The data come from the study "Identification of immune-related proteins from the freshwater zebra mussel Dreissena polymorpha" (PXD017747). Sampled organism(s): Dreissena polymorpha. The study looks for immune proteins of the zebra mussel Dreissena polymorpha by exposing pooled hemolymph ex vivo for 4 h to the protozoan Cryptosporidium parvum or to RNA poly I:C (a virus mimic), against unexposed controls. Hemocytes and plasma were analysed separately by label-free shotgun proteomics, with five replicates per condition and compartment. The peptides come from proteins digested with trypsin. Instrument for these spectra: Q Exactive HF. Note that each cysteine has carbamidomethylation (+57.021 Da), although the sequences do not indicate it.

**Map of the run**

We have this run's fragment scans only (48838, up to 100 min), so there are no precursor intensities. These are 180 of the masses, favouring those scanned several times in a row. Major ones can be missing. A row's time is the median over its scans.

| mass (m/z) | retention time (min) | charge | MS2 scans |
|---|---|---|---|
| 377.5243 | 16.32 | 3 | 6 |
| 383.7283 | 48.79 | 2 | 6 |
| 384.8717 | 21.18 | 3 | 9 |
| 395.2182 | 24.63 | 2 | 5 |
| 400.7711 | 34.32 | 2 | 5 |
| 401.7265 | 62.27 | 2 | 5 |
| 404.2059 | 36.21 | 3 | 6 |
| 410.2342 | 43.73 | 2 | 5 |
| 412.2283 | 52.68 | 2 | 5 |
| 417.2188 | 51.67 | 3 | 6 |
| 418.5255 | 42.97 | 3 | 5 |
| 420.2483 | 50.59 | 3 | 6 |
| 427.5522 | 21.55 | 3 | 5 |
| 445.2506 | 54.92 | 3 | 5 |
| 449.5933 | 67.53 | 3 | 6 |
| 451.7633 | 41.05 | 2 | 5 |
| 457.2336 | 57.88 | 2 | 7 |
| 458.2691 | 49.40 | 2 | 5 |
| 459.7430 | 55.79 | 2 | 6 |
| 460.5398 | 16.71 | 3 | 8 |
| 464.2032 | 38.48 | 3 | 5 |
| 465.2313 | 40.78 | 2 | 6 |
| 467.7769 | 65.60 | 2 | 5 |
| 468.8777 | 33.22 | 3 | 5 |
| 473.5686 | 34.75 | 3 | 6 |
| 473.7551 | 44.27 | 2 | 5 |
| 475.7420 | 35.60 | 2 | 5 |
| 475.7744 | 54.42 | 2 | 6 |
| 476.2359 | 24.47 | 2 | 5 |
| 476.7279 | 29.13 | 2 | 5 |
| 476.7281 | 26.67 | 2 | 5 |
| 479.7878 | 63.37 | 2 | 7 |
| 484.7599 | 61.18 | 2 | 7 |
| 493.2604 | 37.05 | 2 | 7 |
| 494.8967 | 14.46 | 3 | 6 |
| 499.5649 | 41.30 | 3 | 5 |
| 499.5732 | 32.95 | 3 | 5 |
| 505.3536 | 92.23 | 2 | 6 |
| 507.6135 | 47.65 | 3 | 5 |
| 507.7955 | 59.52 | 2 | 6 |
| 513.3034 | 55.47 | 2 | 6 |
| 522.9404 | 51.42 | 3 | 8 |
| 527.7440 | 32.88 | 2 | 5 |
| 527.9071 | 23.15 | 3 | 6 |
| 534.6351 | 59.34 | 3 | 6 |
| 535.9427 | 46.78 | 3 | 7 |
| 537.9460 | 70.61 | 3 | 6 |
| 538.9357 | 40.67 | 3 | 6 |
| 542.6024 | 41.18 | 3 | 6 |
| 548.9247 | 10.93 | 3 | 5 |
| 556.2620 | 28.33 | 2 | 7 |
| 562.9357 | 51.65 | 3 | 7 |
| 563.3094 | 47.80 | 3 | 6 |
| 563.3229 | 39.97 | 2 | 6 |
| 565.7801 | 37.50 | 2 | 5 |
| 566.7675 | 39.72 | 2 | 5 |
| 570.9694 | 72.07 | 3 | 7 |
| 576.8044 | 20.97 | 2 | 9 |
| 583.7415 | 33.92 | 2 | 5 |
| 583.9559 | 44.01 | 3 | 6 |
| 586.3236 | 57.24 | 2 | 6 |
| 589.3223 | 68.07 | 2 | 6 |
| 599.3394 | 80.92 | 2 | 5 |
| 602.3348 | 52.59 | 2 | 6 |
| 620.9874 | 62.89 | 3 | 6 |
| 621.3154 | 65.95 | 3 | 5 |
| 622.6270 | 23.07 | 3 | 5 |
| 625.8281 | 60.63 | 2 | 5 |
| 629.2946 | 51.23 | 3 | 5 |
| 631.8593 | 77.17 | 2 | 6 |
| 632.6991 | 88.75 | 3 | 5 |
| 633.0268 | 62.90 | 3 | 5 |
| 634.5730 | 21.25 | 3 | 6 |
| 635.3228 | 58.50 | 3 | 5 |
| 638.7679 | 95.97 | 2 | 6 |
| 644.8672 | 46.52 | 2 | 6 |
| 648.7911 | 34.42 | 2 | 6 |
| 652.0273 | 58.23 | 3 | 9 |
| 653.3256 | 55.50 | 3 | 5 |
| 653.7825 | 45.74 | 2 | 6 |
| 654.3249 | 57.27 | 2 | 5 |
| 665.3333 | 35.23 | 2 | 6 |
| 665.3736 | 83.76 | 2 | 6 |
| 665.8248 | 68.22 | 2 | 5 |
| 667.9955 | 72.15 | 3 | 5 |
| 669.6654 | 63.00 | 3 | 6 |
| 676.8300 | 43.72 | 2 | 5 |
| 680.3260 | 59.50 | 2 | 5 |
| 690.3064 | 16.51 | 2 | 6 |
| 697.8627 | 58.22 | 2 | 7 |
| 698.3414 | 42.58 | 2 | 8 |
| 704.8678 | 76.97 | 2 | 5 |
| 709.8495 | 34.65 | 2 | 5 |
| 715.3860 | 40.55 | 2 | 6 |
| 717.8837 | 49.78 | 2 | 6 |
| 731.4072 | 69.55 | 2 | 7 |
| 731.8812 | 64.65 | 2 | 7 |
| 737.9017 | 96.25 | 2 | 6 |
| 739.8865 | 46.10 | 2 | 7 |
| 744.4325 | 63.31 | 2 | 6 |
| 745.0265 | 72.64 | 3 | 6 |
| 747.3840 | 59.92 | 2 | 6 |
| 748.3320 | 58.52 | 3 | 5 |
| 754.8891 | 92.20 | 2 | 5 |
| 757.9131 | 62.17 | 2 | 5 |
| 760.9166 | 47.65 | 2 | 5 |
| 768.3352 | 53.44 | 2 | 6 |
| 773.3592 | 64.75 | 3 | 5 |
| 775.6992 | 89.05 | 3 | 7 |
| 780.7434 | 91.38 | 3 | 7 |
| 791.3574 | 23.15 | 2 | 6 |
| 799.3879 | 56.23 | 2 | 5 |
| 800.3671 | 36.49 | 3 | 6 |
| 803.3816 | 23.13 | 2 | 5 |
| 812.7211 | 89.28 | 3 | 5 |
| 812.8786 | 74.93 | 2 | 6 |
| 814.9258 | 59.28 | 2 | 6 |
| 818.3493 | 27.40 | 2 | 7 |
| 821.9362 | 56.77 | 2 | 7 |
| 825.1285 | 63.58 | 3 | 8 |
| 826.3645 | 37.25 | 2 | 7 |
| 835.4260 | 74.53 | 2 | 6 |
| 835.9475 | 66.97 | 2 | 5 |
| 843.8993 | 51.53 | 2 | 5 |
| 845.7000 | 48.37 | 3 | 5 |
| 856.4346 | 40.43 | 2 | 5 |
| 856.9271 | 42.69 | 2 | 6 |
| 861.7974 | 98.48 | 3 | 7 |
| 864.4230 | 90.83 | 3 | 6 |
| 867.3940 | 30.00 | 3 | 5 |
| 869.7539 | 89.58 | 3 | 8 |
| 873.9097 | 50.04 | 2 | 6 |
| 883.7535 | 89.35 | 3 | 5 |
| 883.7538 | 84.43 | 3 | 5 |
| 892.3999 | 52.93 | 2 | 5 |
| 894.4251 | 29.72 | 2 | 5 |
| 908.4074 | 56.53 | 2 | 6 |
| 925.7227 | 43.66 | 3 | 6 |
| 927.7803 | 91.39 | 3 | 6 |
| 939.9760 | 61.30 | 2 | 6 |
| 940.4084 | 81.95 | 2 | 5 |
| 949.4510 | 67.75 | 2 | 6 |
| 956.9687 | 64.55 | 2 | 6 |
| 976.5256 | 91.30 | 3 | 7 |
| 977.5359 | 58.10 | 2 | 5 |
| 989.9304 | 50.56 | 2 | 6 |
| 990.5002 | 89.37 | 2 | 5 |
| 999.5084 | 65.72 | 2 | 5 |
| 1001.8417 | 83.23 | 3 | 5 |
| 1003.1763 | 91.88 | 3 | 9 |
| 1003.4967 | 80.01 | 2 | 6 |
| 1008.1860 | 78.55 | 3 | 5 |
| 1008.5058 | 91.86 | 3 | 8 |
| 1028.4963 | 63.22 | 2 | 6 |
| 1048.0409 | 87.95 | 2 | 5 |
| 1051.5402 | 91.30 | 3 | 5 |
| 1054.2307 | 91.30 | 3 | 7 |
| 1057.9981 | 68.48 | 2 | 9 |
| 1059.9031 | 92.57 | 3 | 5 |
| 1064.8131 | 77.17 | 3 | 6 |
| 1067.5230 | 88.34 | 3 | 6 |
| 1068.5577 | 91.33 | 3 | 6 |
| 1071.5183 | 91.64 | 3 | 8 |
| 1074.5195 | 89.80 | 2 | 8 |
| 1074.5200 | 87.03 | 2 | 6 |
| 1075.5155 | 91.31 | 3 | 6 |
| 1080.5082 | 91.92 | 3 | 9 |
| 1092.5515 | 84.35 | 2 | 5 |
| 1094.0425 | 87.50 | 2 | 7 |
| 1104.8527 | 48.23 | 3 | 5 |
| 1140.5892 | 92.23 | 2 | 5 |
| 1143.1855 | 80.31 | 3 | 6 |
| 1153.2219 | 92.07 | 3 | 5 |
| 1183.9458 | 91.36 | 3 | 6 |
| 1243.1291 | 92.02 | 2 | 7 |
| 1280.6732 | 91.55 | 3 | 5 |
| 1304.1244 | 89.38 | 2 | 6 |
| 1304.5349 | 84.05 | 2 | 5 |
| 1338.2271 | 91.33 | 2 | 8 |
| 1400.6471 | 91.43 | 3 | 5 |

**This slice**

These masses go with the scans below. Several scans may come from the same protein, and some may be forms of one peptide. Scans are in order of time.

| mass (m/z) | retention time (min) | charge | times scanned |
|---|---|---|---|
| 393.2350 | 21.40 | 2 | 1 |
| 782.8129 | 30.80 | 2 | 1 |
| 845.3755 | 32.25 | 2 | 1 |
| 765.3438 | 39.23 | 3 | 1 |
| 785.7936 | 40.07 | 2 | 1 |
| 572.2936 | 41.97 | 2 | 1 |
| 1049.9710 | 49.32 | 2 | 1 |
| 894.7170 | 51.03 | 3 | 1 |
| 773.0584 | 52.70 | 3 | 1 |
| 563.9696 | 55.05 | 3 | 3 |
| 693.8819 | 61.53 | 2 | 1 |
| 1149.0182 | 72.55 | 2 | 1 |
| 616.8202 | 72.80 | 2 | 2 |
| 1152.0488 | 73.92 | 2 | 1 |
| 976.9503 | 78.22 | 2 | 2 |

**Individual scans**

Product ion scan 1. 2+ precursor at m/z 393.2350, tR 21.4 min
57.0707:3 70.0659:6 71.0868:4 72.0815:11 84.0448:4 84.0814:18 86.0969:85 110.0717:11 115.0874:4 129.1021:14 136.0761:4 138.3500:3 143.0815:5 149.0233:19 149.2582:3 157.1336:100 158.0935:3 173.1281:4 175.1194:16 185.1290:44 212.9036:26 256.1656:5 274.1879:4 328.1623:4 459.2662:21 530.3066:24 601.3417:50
Best candidate: ALAAGQVR - highly likely
Protein: Uncharacterized protein (DPMN_083226, A0A9D4BI20)
Annotated peaks: y1 175.1194, y2 274.1879, y4 459.2662, y5 530.3066, y6 601.3417, b2 185.1290, b3 256.1656, y1-NH3 158.0935, a2 157.1336, AA-CO internal 115.0874, AA internal 143.0815, AAGQ internal 328.1623, immonium V 72.0815, immonium Q-NH3 84.0448, immonium L/I 86.0969

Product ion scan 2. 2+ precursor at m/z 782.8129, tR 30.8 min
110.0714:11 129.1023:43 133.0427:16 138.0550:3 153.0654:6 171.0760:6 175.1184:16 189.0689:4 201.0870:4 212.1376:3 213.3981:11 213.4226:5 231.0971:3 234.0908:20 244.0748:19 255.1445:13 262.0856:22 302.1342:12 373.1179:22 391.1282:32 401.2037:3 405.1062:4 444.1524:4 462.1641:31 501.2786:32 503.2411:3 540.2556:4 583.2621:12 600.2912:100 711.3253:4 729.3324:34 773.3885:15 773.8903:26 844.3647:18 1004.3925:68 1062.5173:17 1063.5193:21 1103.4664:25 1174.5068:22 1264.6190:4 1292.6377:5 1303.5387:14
Best candidate: CTEAVCDEPPCAR - almost certain
Protein: Uncharacterized protein (DPMN_083226, A0A9D4BI20)
Annotated peaks: y1 175.1184, y4 503.2411, y5 600.2912, y6 729.3324, y7 844.3647, y8 1004.3925, y9 1103.4664, y10 1174.5068, y11 1303.5387, b2 262.0856, b3 391.1282, b4 462.1641, y5-NH3 583.2621, y6-H2O 711.3253, b2-H2O 244.0748, b3-H2O 373.1179, b4-H2O 444.1524, a1 133.0427, a2 234.0908, EA internal 201.0870, TE internal 231.0971, TEA internal 302.1342, TEAV internal 401.2037, CDE internal 405.1062

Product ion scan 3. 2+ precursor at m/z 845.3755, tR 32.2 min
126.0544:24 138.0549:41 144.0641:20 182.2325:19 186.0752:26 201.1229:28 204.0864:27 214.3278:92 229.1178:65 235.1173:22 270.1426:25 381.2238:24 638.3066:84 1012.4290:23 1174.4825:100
Best candidate: VETSVYDEEPCPHK - highly likely
Protein: Uncharacterized protein (DPMN_083226, A0A9D4BI20)
Annotated peaks: y3 381.2238, y5 638.3066, y9 1174.4825, b2 229.1178, a2 201.1229, PH internal 235.1173

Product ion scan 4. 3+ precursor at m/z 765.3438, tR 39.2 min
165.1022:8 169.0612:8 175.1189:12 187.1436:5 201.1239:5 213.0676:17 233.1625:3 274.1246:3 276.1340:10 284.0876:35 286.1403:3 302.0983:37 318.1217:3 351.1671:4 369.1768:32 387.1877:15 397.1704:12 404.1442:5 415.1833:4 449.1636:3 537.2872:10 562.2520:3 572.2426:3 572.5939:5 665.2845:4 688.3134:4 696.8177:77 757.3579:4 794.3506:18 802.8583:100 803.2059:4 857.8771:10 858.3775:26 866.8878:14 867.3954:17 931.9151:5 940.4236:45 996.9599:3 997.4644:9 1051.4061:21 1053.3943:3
Best candidate: EGDIFQPDGKRPCEACVCR - highly likely
Protein: Uncharacterized protein (DPMN_083226, A0A9D4BI20)
Annotated peaks: y1 175.1189, y5 665.2845, y8 1051.4061, y11++ 696.8177, y13++ 802.8583, y14++ 866.8878, y15++ 940.4236, y16++ 996.9599, b3 302.0983, b4 415.1833, b5 562.2520, y2-NH3 318.1217, y11-NH3++ 688.3134, y13-NH3++ 794.3506, y14-H2O++ 857.8771, y14-NH3++ 858.3775, y15-NH3++ 931.9151, b2-H2O 169.0612, b3-H2O 284.0876, b4-H2O 397.1704, a4 387.1877, FQ internal 276.1340, GDI internal 286.1403, y14++ M+1 867.3954

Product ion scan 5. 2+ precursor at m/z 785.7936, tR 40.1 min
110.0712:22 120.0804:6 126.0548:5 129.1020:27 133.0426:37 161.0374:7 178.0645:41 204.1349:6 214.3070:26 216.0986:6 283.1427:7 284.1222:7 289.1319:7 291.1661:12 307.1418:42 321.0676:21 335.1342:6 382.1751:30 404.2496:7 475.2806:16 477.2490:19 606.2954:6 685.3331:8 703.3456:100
Best candidate: CCDGDCVPEGLCK with an M+1 precursor - highly likely
Protein: Uncharacterized protein (DPMN_083226, A0A9D4BI20)
Annotated peaks: y2 307.1418, y4 477.2490, y5 606.2954, y6 703.3456, b2 321.0676, y1-H2O 129.1020, y2-H2O 289.1319, y6-H2O 685.3331, a1 133.0426, PEG internal 284.1222

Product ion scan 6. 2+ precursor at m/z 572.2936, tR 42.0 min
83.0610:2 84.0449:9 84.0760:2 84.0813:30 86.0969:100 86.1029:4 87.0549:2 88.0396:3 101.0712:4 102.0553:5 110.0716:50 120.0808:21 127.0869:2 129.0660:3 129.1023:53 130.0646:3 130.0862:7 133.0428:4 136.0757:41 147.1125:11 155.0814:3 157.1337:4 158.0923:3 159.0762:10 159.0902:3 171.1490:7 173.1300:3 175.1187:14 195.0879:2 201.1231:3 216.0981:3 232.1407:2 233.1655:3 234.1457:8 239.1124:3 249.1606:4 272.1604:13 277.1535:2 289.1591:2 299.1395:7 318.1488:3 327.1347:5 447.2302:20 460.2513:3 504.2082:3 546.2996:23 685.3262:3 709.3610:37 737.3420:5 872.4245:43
Best candidate: TGIYYVSQGR - almost certain
Protein: Uncharacterized protein (DPMN_057000, A0A9D4CUC2)
Annotated peaks: y1 175.1187, y2 232.1407, y4 447.2302, y5 546.2996, y6 709.3610, y7 872.4245, b2 159.0762, b3 272.1604, y1-NH3 158.0923, SQ internal 216.0981, IY-CO internal 249.1606, IY internal 277.1535, YY-CO internal 299.1395, YY internal 327.1347, immonium Q-NH3 84.0449, immonium L/I 86.0969, immonium Q 101.0712, immonium Y 136.0757

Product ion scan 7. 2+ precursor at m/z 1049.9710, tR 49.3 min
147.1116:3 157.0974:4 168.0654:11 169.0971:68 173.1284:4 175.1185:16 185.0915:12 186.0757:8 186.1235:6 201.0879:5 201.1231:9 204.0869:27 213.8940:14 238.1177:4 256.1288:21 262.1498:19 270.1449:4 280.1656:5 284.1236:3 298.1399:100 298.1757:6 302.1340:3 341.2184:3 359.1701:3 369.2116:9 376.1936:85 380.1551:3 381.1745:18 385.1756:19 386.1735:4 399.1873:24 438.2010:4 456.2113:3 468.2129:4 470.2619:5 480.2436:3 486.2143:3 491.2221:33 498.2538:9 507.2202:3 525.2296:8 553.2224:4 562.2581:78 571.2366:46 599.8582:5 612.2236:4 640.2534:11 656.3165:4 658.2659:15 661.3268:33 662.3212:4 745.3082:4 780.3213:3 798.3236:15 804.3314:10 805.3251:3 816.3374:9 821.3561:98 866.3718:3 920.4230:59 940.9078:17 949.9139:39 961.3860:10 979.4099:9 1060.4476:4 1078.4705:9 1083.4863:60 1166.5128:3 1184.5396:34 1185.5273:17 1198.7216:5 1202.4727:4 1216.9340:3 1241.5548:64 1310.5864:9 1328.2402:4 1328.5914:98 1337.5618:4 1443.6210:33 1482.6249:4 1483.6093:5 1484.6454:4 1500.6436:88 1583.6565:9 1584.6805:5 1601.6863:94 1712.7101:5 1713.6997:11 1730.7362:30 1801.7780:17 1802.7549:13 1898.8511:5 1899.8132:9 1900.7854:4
Best candidate: ISPAETGDSGTYVCVADNSR - almost certain
Protein: Uncharacterized protein (DPMN_083226, A0A9D4BI20)
Annotated peaks: y1 175.1185, y2 262.1498, y3 376.1936, y4 491.2221, y5 562.2581, y6 661.3268, y7 821.3561, y8 920.4230, y9 1083.4863, y10 1184.5396, y11 1241.5548, y12 1328.5914, y13 1443.6210, y14 1500.6436, y15 1601.6863, y16 1730.7362, y17 1801.7780, y18++ 949.9139, b2 201.1231, b3 298.1757, b4 369.2116, b5 498.2538, b7 656.3165, y3-NH3 359.1701, y7-NH3 804.3314, y10-H2O 1166.5128, y12-H2O 1310.5864, y14-H2O 1482.6249, y14-NH3 1483.6093, y15-H2O 1583.6565, y15-NH3 1584.6805, y16-H2O 1712.7101, y16-NH3 1713.6997, y18-H2O++ 940.9078, b3-H2O 280.1656, b5-H2O 480.2436, a2 173.1284, a4 341.2184, a5 470.2619, SP-CO internal 157.0974, PA internal 169.0971, SP internal 185.0915, AE internal 201.0879, SPA-H2O internal 238.1177, SPA internal 256.1288, AET-H2O internal 284.1236, PAE internal 298.1399, AET internal 302.1340, PAET internal 399.1873, PAETG internal 456.2113, PAETGD internal 571.2366

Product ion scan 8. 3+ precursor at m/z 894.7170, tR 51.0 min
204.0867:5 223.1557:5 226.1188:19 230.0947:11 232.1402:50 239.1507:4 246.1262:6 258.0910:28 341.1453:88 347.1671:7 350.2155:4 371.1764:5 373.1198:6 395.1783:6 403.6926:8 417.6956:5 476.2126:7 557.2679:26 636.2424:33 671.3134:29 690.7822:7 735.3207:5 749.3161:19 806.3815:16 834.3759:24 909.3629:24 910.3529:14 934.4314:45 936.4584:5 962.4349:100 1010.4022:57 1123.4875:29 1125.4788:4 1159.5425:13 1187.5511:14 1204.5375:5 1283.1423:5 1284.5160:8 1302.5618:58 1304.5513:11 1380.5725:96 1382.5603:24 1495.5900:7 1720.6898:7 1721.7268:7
Best candidate: VREGDNYQPGADPCLTCICEDGR - almost certain
Protein: Uncharacterized protein (DPMN_083226, A0A9D4BI20)
Annotated peaks: y2 232.1402, y3 347.1671, y4 476.2126, y5 636.2424, y6 749.3161, y7 909.3629, y8 1010.4022, y9 1123.4875, y11 1380.5725, y11++ 690.7822, y12 1495.5900, y15 1720.6898, b5 557.2679, b6 671.3134, b7 834.3759, b7++ 417.6956, b8 962.4349, b11 1187.5511, b12 1302.5618, y4-NH3++ 230.0947, b2-NH3 239.1507, a7 806.3815, a11 1159.5425, QP internal 226.1188, PC internal 258.0910, PGAD internal 341.1453, PCL internal 371.1764, DPC internal 373.1198

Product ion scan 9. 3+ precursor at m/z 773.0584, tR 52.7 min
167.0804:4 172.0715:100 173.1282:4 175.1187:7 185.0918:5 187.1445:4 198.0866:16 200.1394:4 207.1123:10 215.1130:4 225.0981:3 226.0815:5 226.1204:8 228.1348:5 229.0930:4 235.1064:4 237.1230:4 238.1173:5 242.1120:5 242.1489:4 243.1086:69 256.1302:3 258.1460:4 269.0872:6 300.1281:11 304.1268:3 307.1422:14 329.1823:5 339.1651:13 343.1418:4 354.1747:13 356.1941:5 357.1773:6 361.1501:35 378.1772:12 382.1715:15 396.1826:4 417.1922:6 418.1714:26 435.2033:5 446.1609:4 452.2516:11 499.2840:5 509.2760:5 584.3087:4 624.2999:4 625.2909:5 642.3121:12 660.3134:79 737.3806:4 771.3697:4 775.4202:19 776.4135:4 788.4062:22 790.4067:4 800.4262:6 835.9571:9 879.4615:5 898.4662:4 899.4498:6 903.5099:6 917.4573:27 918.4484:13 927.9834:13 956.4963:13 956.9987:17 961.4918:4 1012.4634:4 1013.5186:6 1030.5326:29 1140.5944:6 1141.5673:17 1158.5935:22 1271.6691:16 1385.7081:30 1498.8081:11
Best candidate: GNAYGPSATINIQIEKPQQCK - almost certain
Protein: Uncharacterized protein (DPMN_083226, A0A9D4BI20)
Annotated peaks: y2 307.1422, y3 435.2033, y5 660.3134, y6 788.4062, y7 917.4573, y8 1030.5326, y9 1158.5935, y10 1271.6691, y11 1385.7081, y12 1498.8081, y13++ 800.4262, y14++ 835.9571, y15++ 879.4615, y16++ 927.9834, y17++ 956.4963, b2 172.0715, b3 243.1086, y3-H2O 417.1922, y3-NH3 418.1714, y6-NH3 771.3697, y7-H2O 899.4498, y8-NH3 1013.5186, y9-H2O 1140.5944, b3-H2O 225.0981, b3-NH3 226.0815, b5-NH3 446.1609, b12-H2O 1141.5673, a3 215.1130, PS-H2O internal 167.0804, PS internal 185.0918, IN-CO internal 200.1394, AY-CO internal 207.1123, PQ internal 226.1204, IN internal 228.1348, AY internal 235.1064, PSA-H2O internal 238.1173, GPS internal 242.1120, IQ internal 242.1489, PSA internal 256.1302, EK internal 258.1460, TIN internal 329.1823, PQQ internal 354.1747, NIQ internal 356.1941, PSAT internal 357.1773, QIEK internal 499.2840, y17++ M+1 956.9987

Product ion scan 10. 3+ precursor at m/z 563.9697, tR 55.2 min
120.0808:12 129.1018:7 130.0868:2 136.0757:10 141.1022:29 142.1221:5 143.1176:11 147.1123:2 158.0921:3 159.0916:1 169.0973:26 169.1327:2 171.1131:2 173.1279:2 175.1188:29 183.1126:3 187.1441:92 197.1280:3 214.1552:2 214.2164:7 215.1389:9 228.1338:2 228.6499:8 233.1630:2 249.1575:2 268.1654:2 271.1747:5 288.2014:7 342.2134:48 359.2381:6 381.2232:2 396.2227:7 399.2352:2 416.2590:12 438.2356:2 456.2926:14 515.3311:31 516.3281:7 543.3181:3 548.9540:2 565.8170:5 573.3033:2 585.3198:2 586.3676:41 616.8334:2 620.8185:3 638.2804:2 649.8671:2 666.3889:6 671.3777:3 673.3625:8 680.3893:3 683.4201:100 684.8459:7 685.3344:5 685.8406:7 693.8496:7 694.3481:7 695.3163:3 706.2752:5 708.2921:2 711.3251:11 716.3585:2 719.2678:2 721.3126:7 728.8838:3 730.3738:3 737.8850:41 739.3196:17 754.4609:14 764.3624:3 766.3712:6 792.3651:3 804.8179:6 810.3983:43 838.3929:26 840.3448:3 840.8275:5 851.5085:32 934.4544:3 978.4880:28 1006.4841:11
Best candidate: LYNTDLNTAPVPSKR with an M+1 precursor - about even
Protein: Uncharacterized protein (DPMN_008210, A0A9D4RYX9), if the peptide is right
Annotated peaks: y1 175.1188, y5 586.3676, y6 683.4201, y6++ 342.2134, y7 754.4609, b9 1006.4841, y1-NH3 158.0921, y6-NH3 666.3889, a2 249.1575, a9 978.4880, APV internal 268.1654, immonium Y 136.0757

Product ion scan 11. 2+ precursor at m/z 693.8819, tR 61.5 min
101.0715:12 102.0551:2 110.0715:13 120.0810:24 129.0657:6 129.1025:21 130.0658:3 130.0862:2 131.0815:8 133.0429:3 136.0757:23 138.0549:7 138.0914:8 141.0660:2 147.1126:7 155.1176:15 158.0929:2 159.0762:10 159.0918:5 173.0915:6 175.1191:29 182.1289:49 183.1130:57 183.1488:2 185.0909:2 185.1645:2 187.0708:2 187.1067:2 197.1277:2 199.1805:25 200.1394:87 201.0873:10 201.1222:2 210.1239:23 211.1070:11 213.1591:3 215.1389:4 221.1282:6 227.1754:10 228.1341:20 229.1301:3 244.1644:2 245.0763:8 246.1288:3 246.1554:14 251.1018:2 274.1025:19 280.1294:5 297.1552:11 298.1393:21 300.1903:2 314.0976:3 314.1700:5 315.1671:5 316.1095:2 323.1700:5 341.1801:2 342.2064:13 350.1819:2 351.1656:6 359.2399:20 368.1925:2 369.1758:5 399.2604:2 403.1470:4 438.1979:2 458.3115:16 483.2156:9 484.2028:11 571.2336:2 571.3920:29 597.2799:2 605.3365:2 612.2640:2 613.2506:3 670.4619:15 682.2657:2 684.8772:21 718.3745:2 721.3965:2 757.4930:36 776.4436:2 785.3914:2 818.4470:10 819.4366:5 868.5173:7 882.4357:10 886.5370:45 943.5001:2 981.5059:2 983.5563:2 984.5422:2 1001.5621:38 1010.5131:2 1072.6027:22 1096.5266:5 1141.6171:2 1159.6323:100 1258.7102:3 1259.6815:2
Best candidate: QVSADESVLVIAR - almost certain
Protein: Uncharacterized protein (DPMN_083226, A0A9D4BI20)
Annotated peaks: y1 175.1191, y2 246.1554, y3 359.2399, y4 458.3115, y5 571.3920, y6 670.4619, y7 757.4930, y8 886.5370, y9 1001.5621, y10 1072.6027, y11 1159.6323, y12 1258.7102, b2 228.1341, b3 315.1671, b11 1141.6171, y1-NH3 158.0929, y2-NH3 229.1301, y8-H2O 868.5173, y9-H2O 983.5563, y9-NH3 984.5422, b2-H2O 210.1239, b2-NH3 211.1070, b3-H2O 297.1552, b3-NH3 298.1393, b4-H2O 368.1925, b4-NH3 369.1758, b5-H2O 483.2156, b5-NH3 484.2028, b6-H2O 612.2640, b6-NH3 613.2506, b10-H2O 1010.5131, a1 101.0715, a2 200.1394, p-H2O++ 684.8772, SA-CO internal 131.0815, SA-H2O internal 141.0660, SA internal 159.0762, VL-CO internal 185.1645, AD internal 187.0708, VS internal 187.1067, VL internal 213.1591, DE internal 245.0763, SAD internal 274.1025, SVL internal 300.1903, SVLV internal 399.2604, SADE internal 403.1470, immonium E 102.0551

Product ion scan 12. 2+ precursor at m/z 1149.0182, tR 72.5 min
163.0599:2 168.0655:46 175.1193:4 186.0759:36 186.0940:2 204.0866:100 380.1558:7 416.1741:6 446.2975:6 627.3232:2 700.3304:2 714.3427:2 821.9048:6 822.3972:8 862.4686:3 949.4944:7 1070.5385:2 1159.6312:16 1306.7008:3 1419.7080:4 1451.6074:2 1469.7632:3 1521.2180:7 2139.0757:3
Best candidate: not identified

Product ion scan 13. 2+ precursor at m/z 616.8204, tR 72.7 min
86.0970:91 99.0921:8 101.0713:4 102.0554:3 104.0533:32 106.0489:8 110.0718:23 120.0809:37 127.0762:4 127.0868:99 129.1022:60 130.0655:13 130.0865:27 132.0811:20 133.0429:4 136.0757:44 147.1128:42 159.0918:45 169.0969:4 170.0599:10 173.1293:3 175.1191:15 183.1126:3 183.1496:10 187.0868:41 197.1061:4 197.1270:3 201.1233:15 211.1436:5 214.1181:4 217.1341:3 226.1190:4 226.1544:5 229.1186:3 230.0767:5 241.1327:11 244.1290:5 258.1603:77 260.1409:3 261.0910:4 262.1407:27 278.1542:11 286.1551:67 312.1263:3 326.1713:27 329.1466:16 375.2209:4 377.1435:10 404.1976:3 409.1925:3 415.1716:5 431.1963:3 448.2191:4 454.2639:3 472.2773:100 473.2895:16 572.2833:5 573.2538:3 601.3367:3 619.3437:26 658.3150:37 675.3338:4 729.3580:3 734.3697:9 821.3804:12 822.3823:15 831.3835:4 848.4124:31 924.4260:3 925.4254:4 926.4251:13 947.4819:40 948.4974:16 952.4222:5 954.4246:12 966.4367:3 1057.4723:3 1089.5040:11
Best candidate: VWVNDFPLDK - almost certain
Protein: Uncharacterized protein (DPMN_057000, A0A9D4CUC2)
Annotated peaks: y1 147.1128, y2 262.1407, y3 375.2209, y4 472.2773, y5 619.3437, y6 734.3697, y7 848.4124, y8 947.4819, b2 286.1551, y1-H2O 129.1022, y1-NH3 130.0865, y2-H2O 244.1290, y4-H2O 454.2639, y5-H2O 601.3367, y7-NH3 831.3835, a2 258.1603, PL-CO internal 183.1496, LD-CO internal 201.1233, PL internal 211.1436, VN internal 214.1181, LD internal 229.1186, ND internal 230.0767, PLD internal 326.1713, VND internal 329.1466, NDF internal 377.1435, immonium L/I 86.0970, immonium F 120.0809, immonium W 159.0918

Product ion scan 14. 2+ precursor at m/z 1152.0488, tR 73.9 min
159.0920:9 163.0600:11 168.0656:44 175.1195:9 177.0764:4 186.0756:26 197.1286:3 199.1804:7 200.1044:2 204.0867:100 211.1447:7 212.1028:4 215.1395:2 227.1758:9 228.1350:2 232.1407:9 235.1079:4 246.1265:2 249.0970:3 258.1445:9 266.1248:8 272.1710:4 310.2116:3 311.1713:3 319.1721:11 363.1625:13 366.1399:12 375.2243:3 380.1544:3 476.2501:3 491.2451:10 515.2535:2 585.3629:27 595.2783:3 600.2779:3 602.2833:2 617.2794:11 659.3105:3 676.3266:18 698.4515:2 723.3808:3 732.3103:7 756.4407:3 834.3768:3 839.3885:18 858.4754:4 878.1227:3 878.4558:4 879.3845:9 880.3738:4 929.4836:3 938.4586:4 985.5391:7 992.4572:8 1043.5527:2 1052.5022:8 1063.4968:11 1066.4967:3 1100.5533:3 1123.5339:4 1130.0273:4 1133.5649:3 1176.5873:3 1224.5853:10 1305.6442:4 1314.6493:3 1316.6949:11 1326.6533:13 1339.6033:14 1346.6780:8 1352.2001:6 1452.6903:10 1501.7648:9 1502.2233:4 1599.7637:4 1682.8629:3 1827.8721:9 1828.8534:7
Best candidate: YAQLGGNFLDTANVYGQGASEK - almost certain
Protein: NADP-dependent oxidoreductase domain-containing protein (DPMN_009317, A0A9D4MZU3)
Annotated peaks: y5 491.2451, y7 676.3266, y8 839.3885, y9 938.4586, y10 1052.5022, y11 1123.5339, y12 1224.5853, y13 1339.6033, y14 1452.6903, y15 1599.7637, b2 235.1079, b3 363.1625, b4 476.2501, y2-H2O 258.1445, y6-NH3 602.2833, b8-NH3 834.3768, LGG internal 228.1350

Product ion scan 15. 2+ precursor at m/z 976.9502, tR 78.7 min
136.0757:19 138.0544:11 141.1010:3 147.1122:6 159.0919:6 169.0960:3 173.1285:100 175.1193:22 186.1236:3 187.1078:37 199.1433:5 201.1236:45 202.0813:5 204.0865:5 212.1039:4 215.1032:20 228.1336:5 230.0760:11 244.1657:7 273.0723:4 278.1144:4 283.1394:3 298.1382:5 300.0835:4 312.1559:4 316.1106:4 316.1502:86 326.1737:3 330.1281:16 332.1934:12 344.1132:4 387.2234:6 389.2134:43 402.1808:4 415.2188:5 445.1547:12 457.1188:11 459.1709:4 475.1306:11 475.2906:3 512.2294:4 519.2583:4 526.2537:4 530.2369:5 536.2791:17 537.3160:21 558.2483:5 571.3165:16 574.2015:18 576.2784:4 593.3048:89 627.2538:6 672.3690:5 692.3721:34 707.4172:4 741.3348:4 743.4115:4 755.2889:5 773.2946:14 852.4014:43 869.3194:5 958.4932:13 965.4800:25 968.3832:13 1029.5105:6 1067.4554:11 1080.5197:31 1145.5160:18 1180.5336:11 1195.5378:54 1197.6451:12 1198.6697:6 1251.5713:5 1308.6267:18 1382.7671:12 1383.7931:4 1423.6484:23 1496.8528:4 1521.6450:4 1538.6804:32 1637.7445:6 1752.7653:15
Best candidate: TVDVDDLDDLCVGFGGQK - almost certain
Protein: Uncharacterized protein (DPMN_083226, A0A9D4BI20)
Annotated peaks: y1 147.1122, y3 332.1934, y4 389.2134, y5 536.2791, y6 593.3048, y7 692.3721, y8 852.4014, y9 965.4800, y10 1080.5197, y11 1195.5378, y12 1308.6267, y13 1423.6484, y14 1538.6804, y15 1637.7445, y16 1752.7653, b2 201.1236, b3 316.1502, b4 415.2188, b5 530.2369, y5-NH3 519.2583, y6-NH3 576.2784, y14-NH3 1521.6450, b3-H2O 298.1382, b5-H2O 512.2294, b6-H2O 627.2538, a2 173.1285, a4 387.2234, VD-CO internal 187.1078, VD internal 215.1032, DVD internal 330.1281, DVDD internal 445.1547, DDLD internal 459.1709

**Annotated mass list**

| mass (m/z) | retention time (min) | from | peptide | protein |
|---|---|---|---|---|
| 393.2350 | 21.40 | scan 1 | ALAAGQVR | Uncharacterized protein (A0A9D4BI20) |
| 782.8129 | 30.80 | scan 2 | CTEAVCDEPPCAR | Uncharacterized protein (A0A9D4BI20) |
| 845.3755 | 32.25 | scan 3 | VETSVYDEEPCPHK | Uncharacterized protein (A0A9D4BI20) |
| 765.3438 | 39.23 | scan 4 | EGDIFQPDGKRPCEACVCR | Uncharacterized protein (A0A9D4BI20) |
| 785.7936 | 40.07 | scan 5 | CCDGDCVPEGLCK with an M+1 precursor | Uncharacterized protein (A0A9D4BI20) |
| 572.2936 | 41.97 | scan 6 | TGIYYVSQGR | Uncharacterized protein (A0A9D4CUC2) |
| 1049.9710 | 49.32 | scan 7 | ISPAETGDSGTYVCVADNSR | Uncharacterized protein (A0A9D4BI20) |
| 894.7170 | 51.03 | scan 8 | VREGDNYQPGADPCLTCICEDGR | Uncharacterized protein (A0A9D4BI20) |
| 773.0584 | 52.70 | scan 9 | GNAYGPSATINIQIEKPQQCK | Uncharacterized protein (A0A9D4BI20) |
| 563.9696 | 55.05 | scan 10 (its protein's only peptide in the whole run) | LYNTDLNTAPVPSKR with an M+1 precursor (only a guess) | Uncharacterized protein (A0A9D4RYX9), if the peptide is right (rests on one peptide) |
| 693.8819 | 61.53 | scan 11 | QVSADESVLVIAR | Uncharacterized protein (A0A9D4BI20) |
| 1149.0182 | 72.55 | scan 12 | unlabelled | - |
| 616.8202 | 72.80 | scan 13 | VWVNDFPLDK | Uncharacterized protein (A0A9D4CUC2) |
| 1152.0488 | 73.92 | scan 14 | YAQLGGNFLDTANVYGQGASEK | NADP-dependent oxidoreductase domain-containing protein (A0A9D4MZU3) |
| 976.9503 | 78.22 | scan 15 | TVDVDDLDDLCVGFGGQK | Uncharacterized protein (A0A9D4BI20) |

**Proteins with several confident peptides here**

- Scans 1, 2, 3, 4, 5, 7, 8, 9, 11 and 15: 10 peptides of Uncharacterized protein (DPMN_083226, A0A9D4BI20). These scans cover residues 72-84, 192-232, 365-377, 387-405, 412-424, 454-494, 587-594 and 691-704 of its 741 residues.
- Scans 6 and 13: 2 peptides of Uncharacterized protein (DPMN_057000, A0A9D4CUC2). These scans cover residues 24-33 and 227-236 of its 267 residues.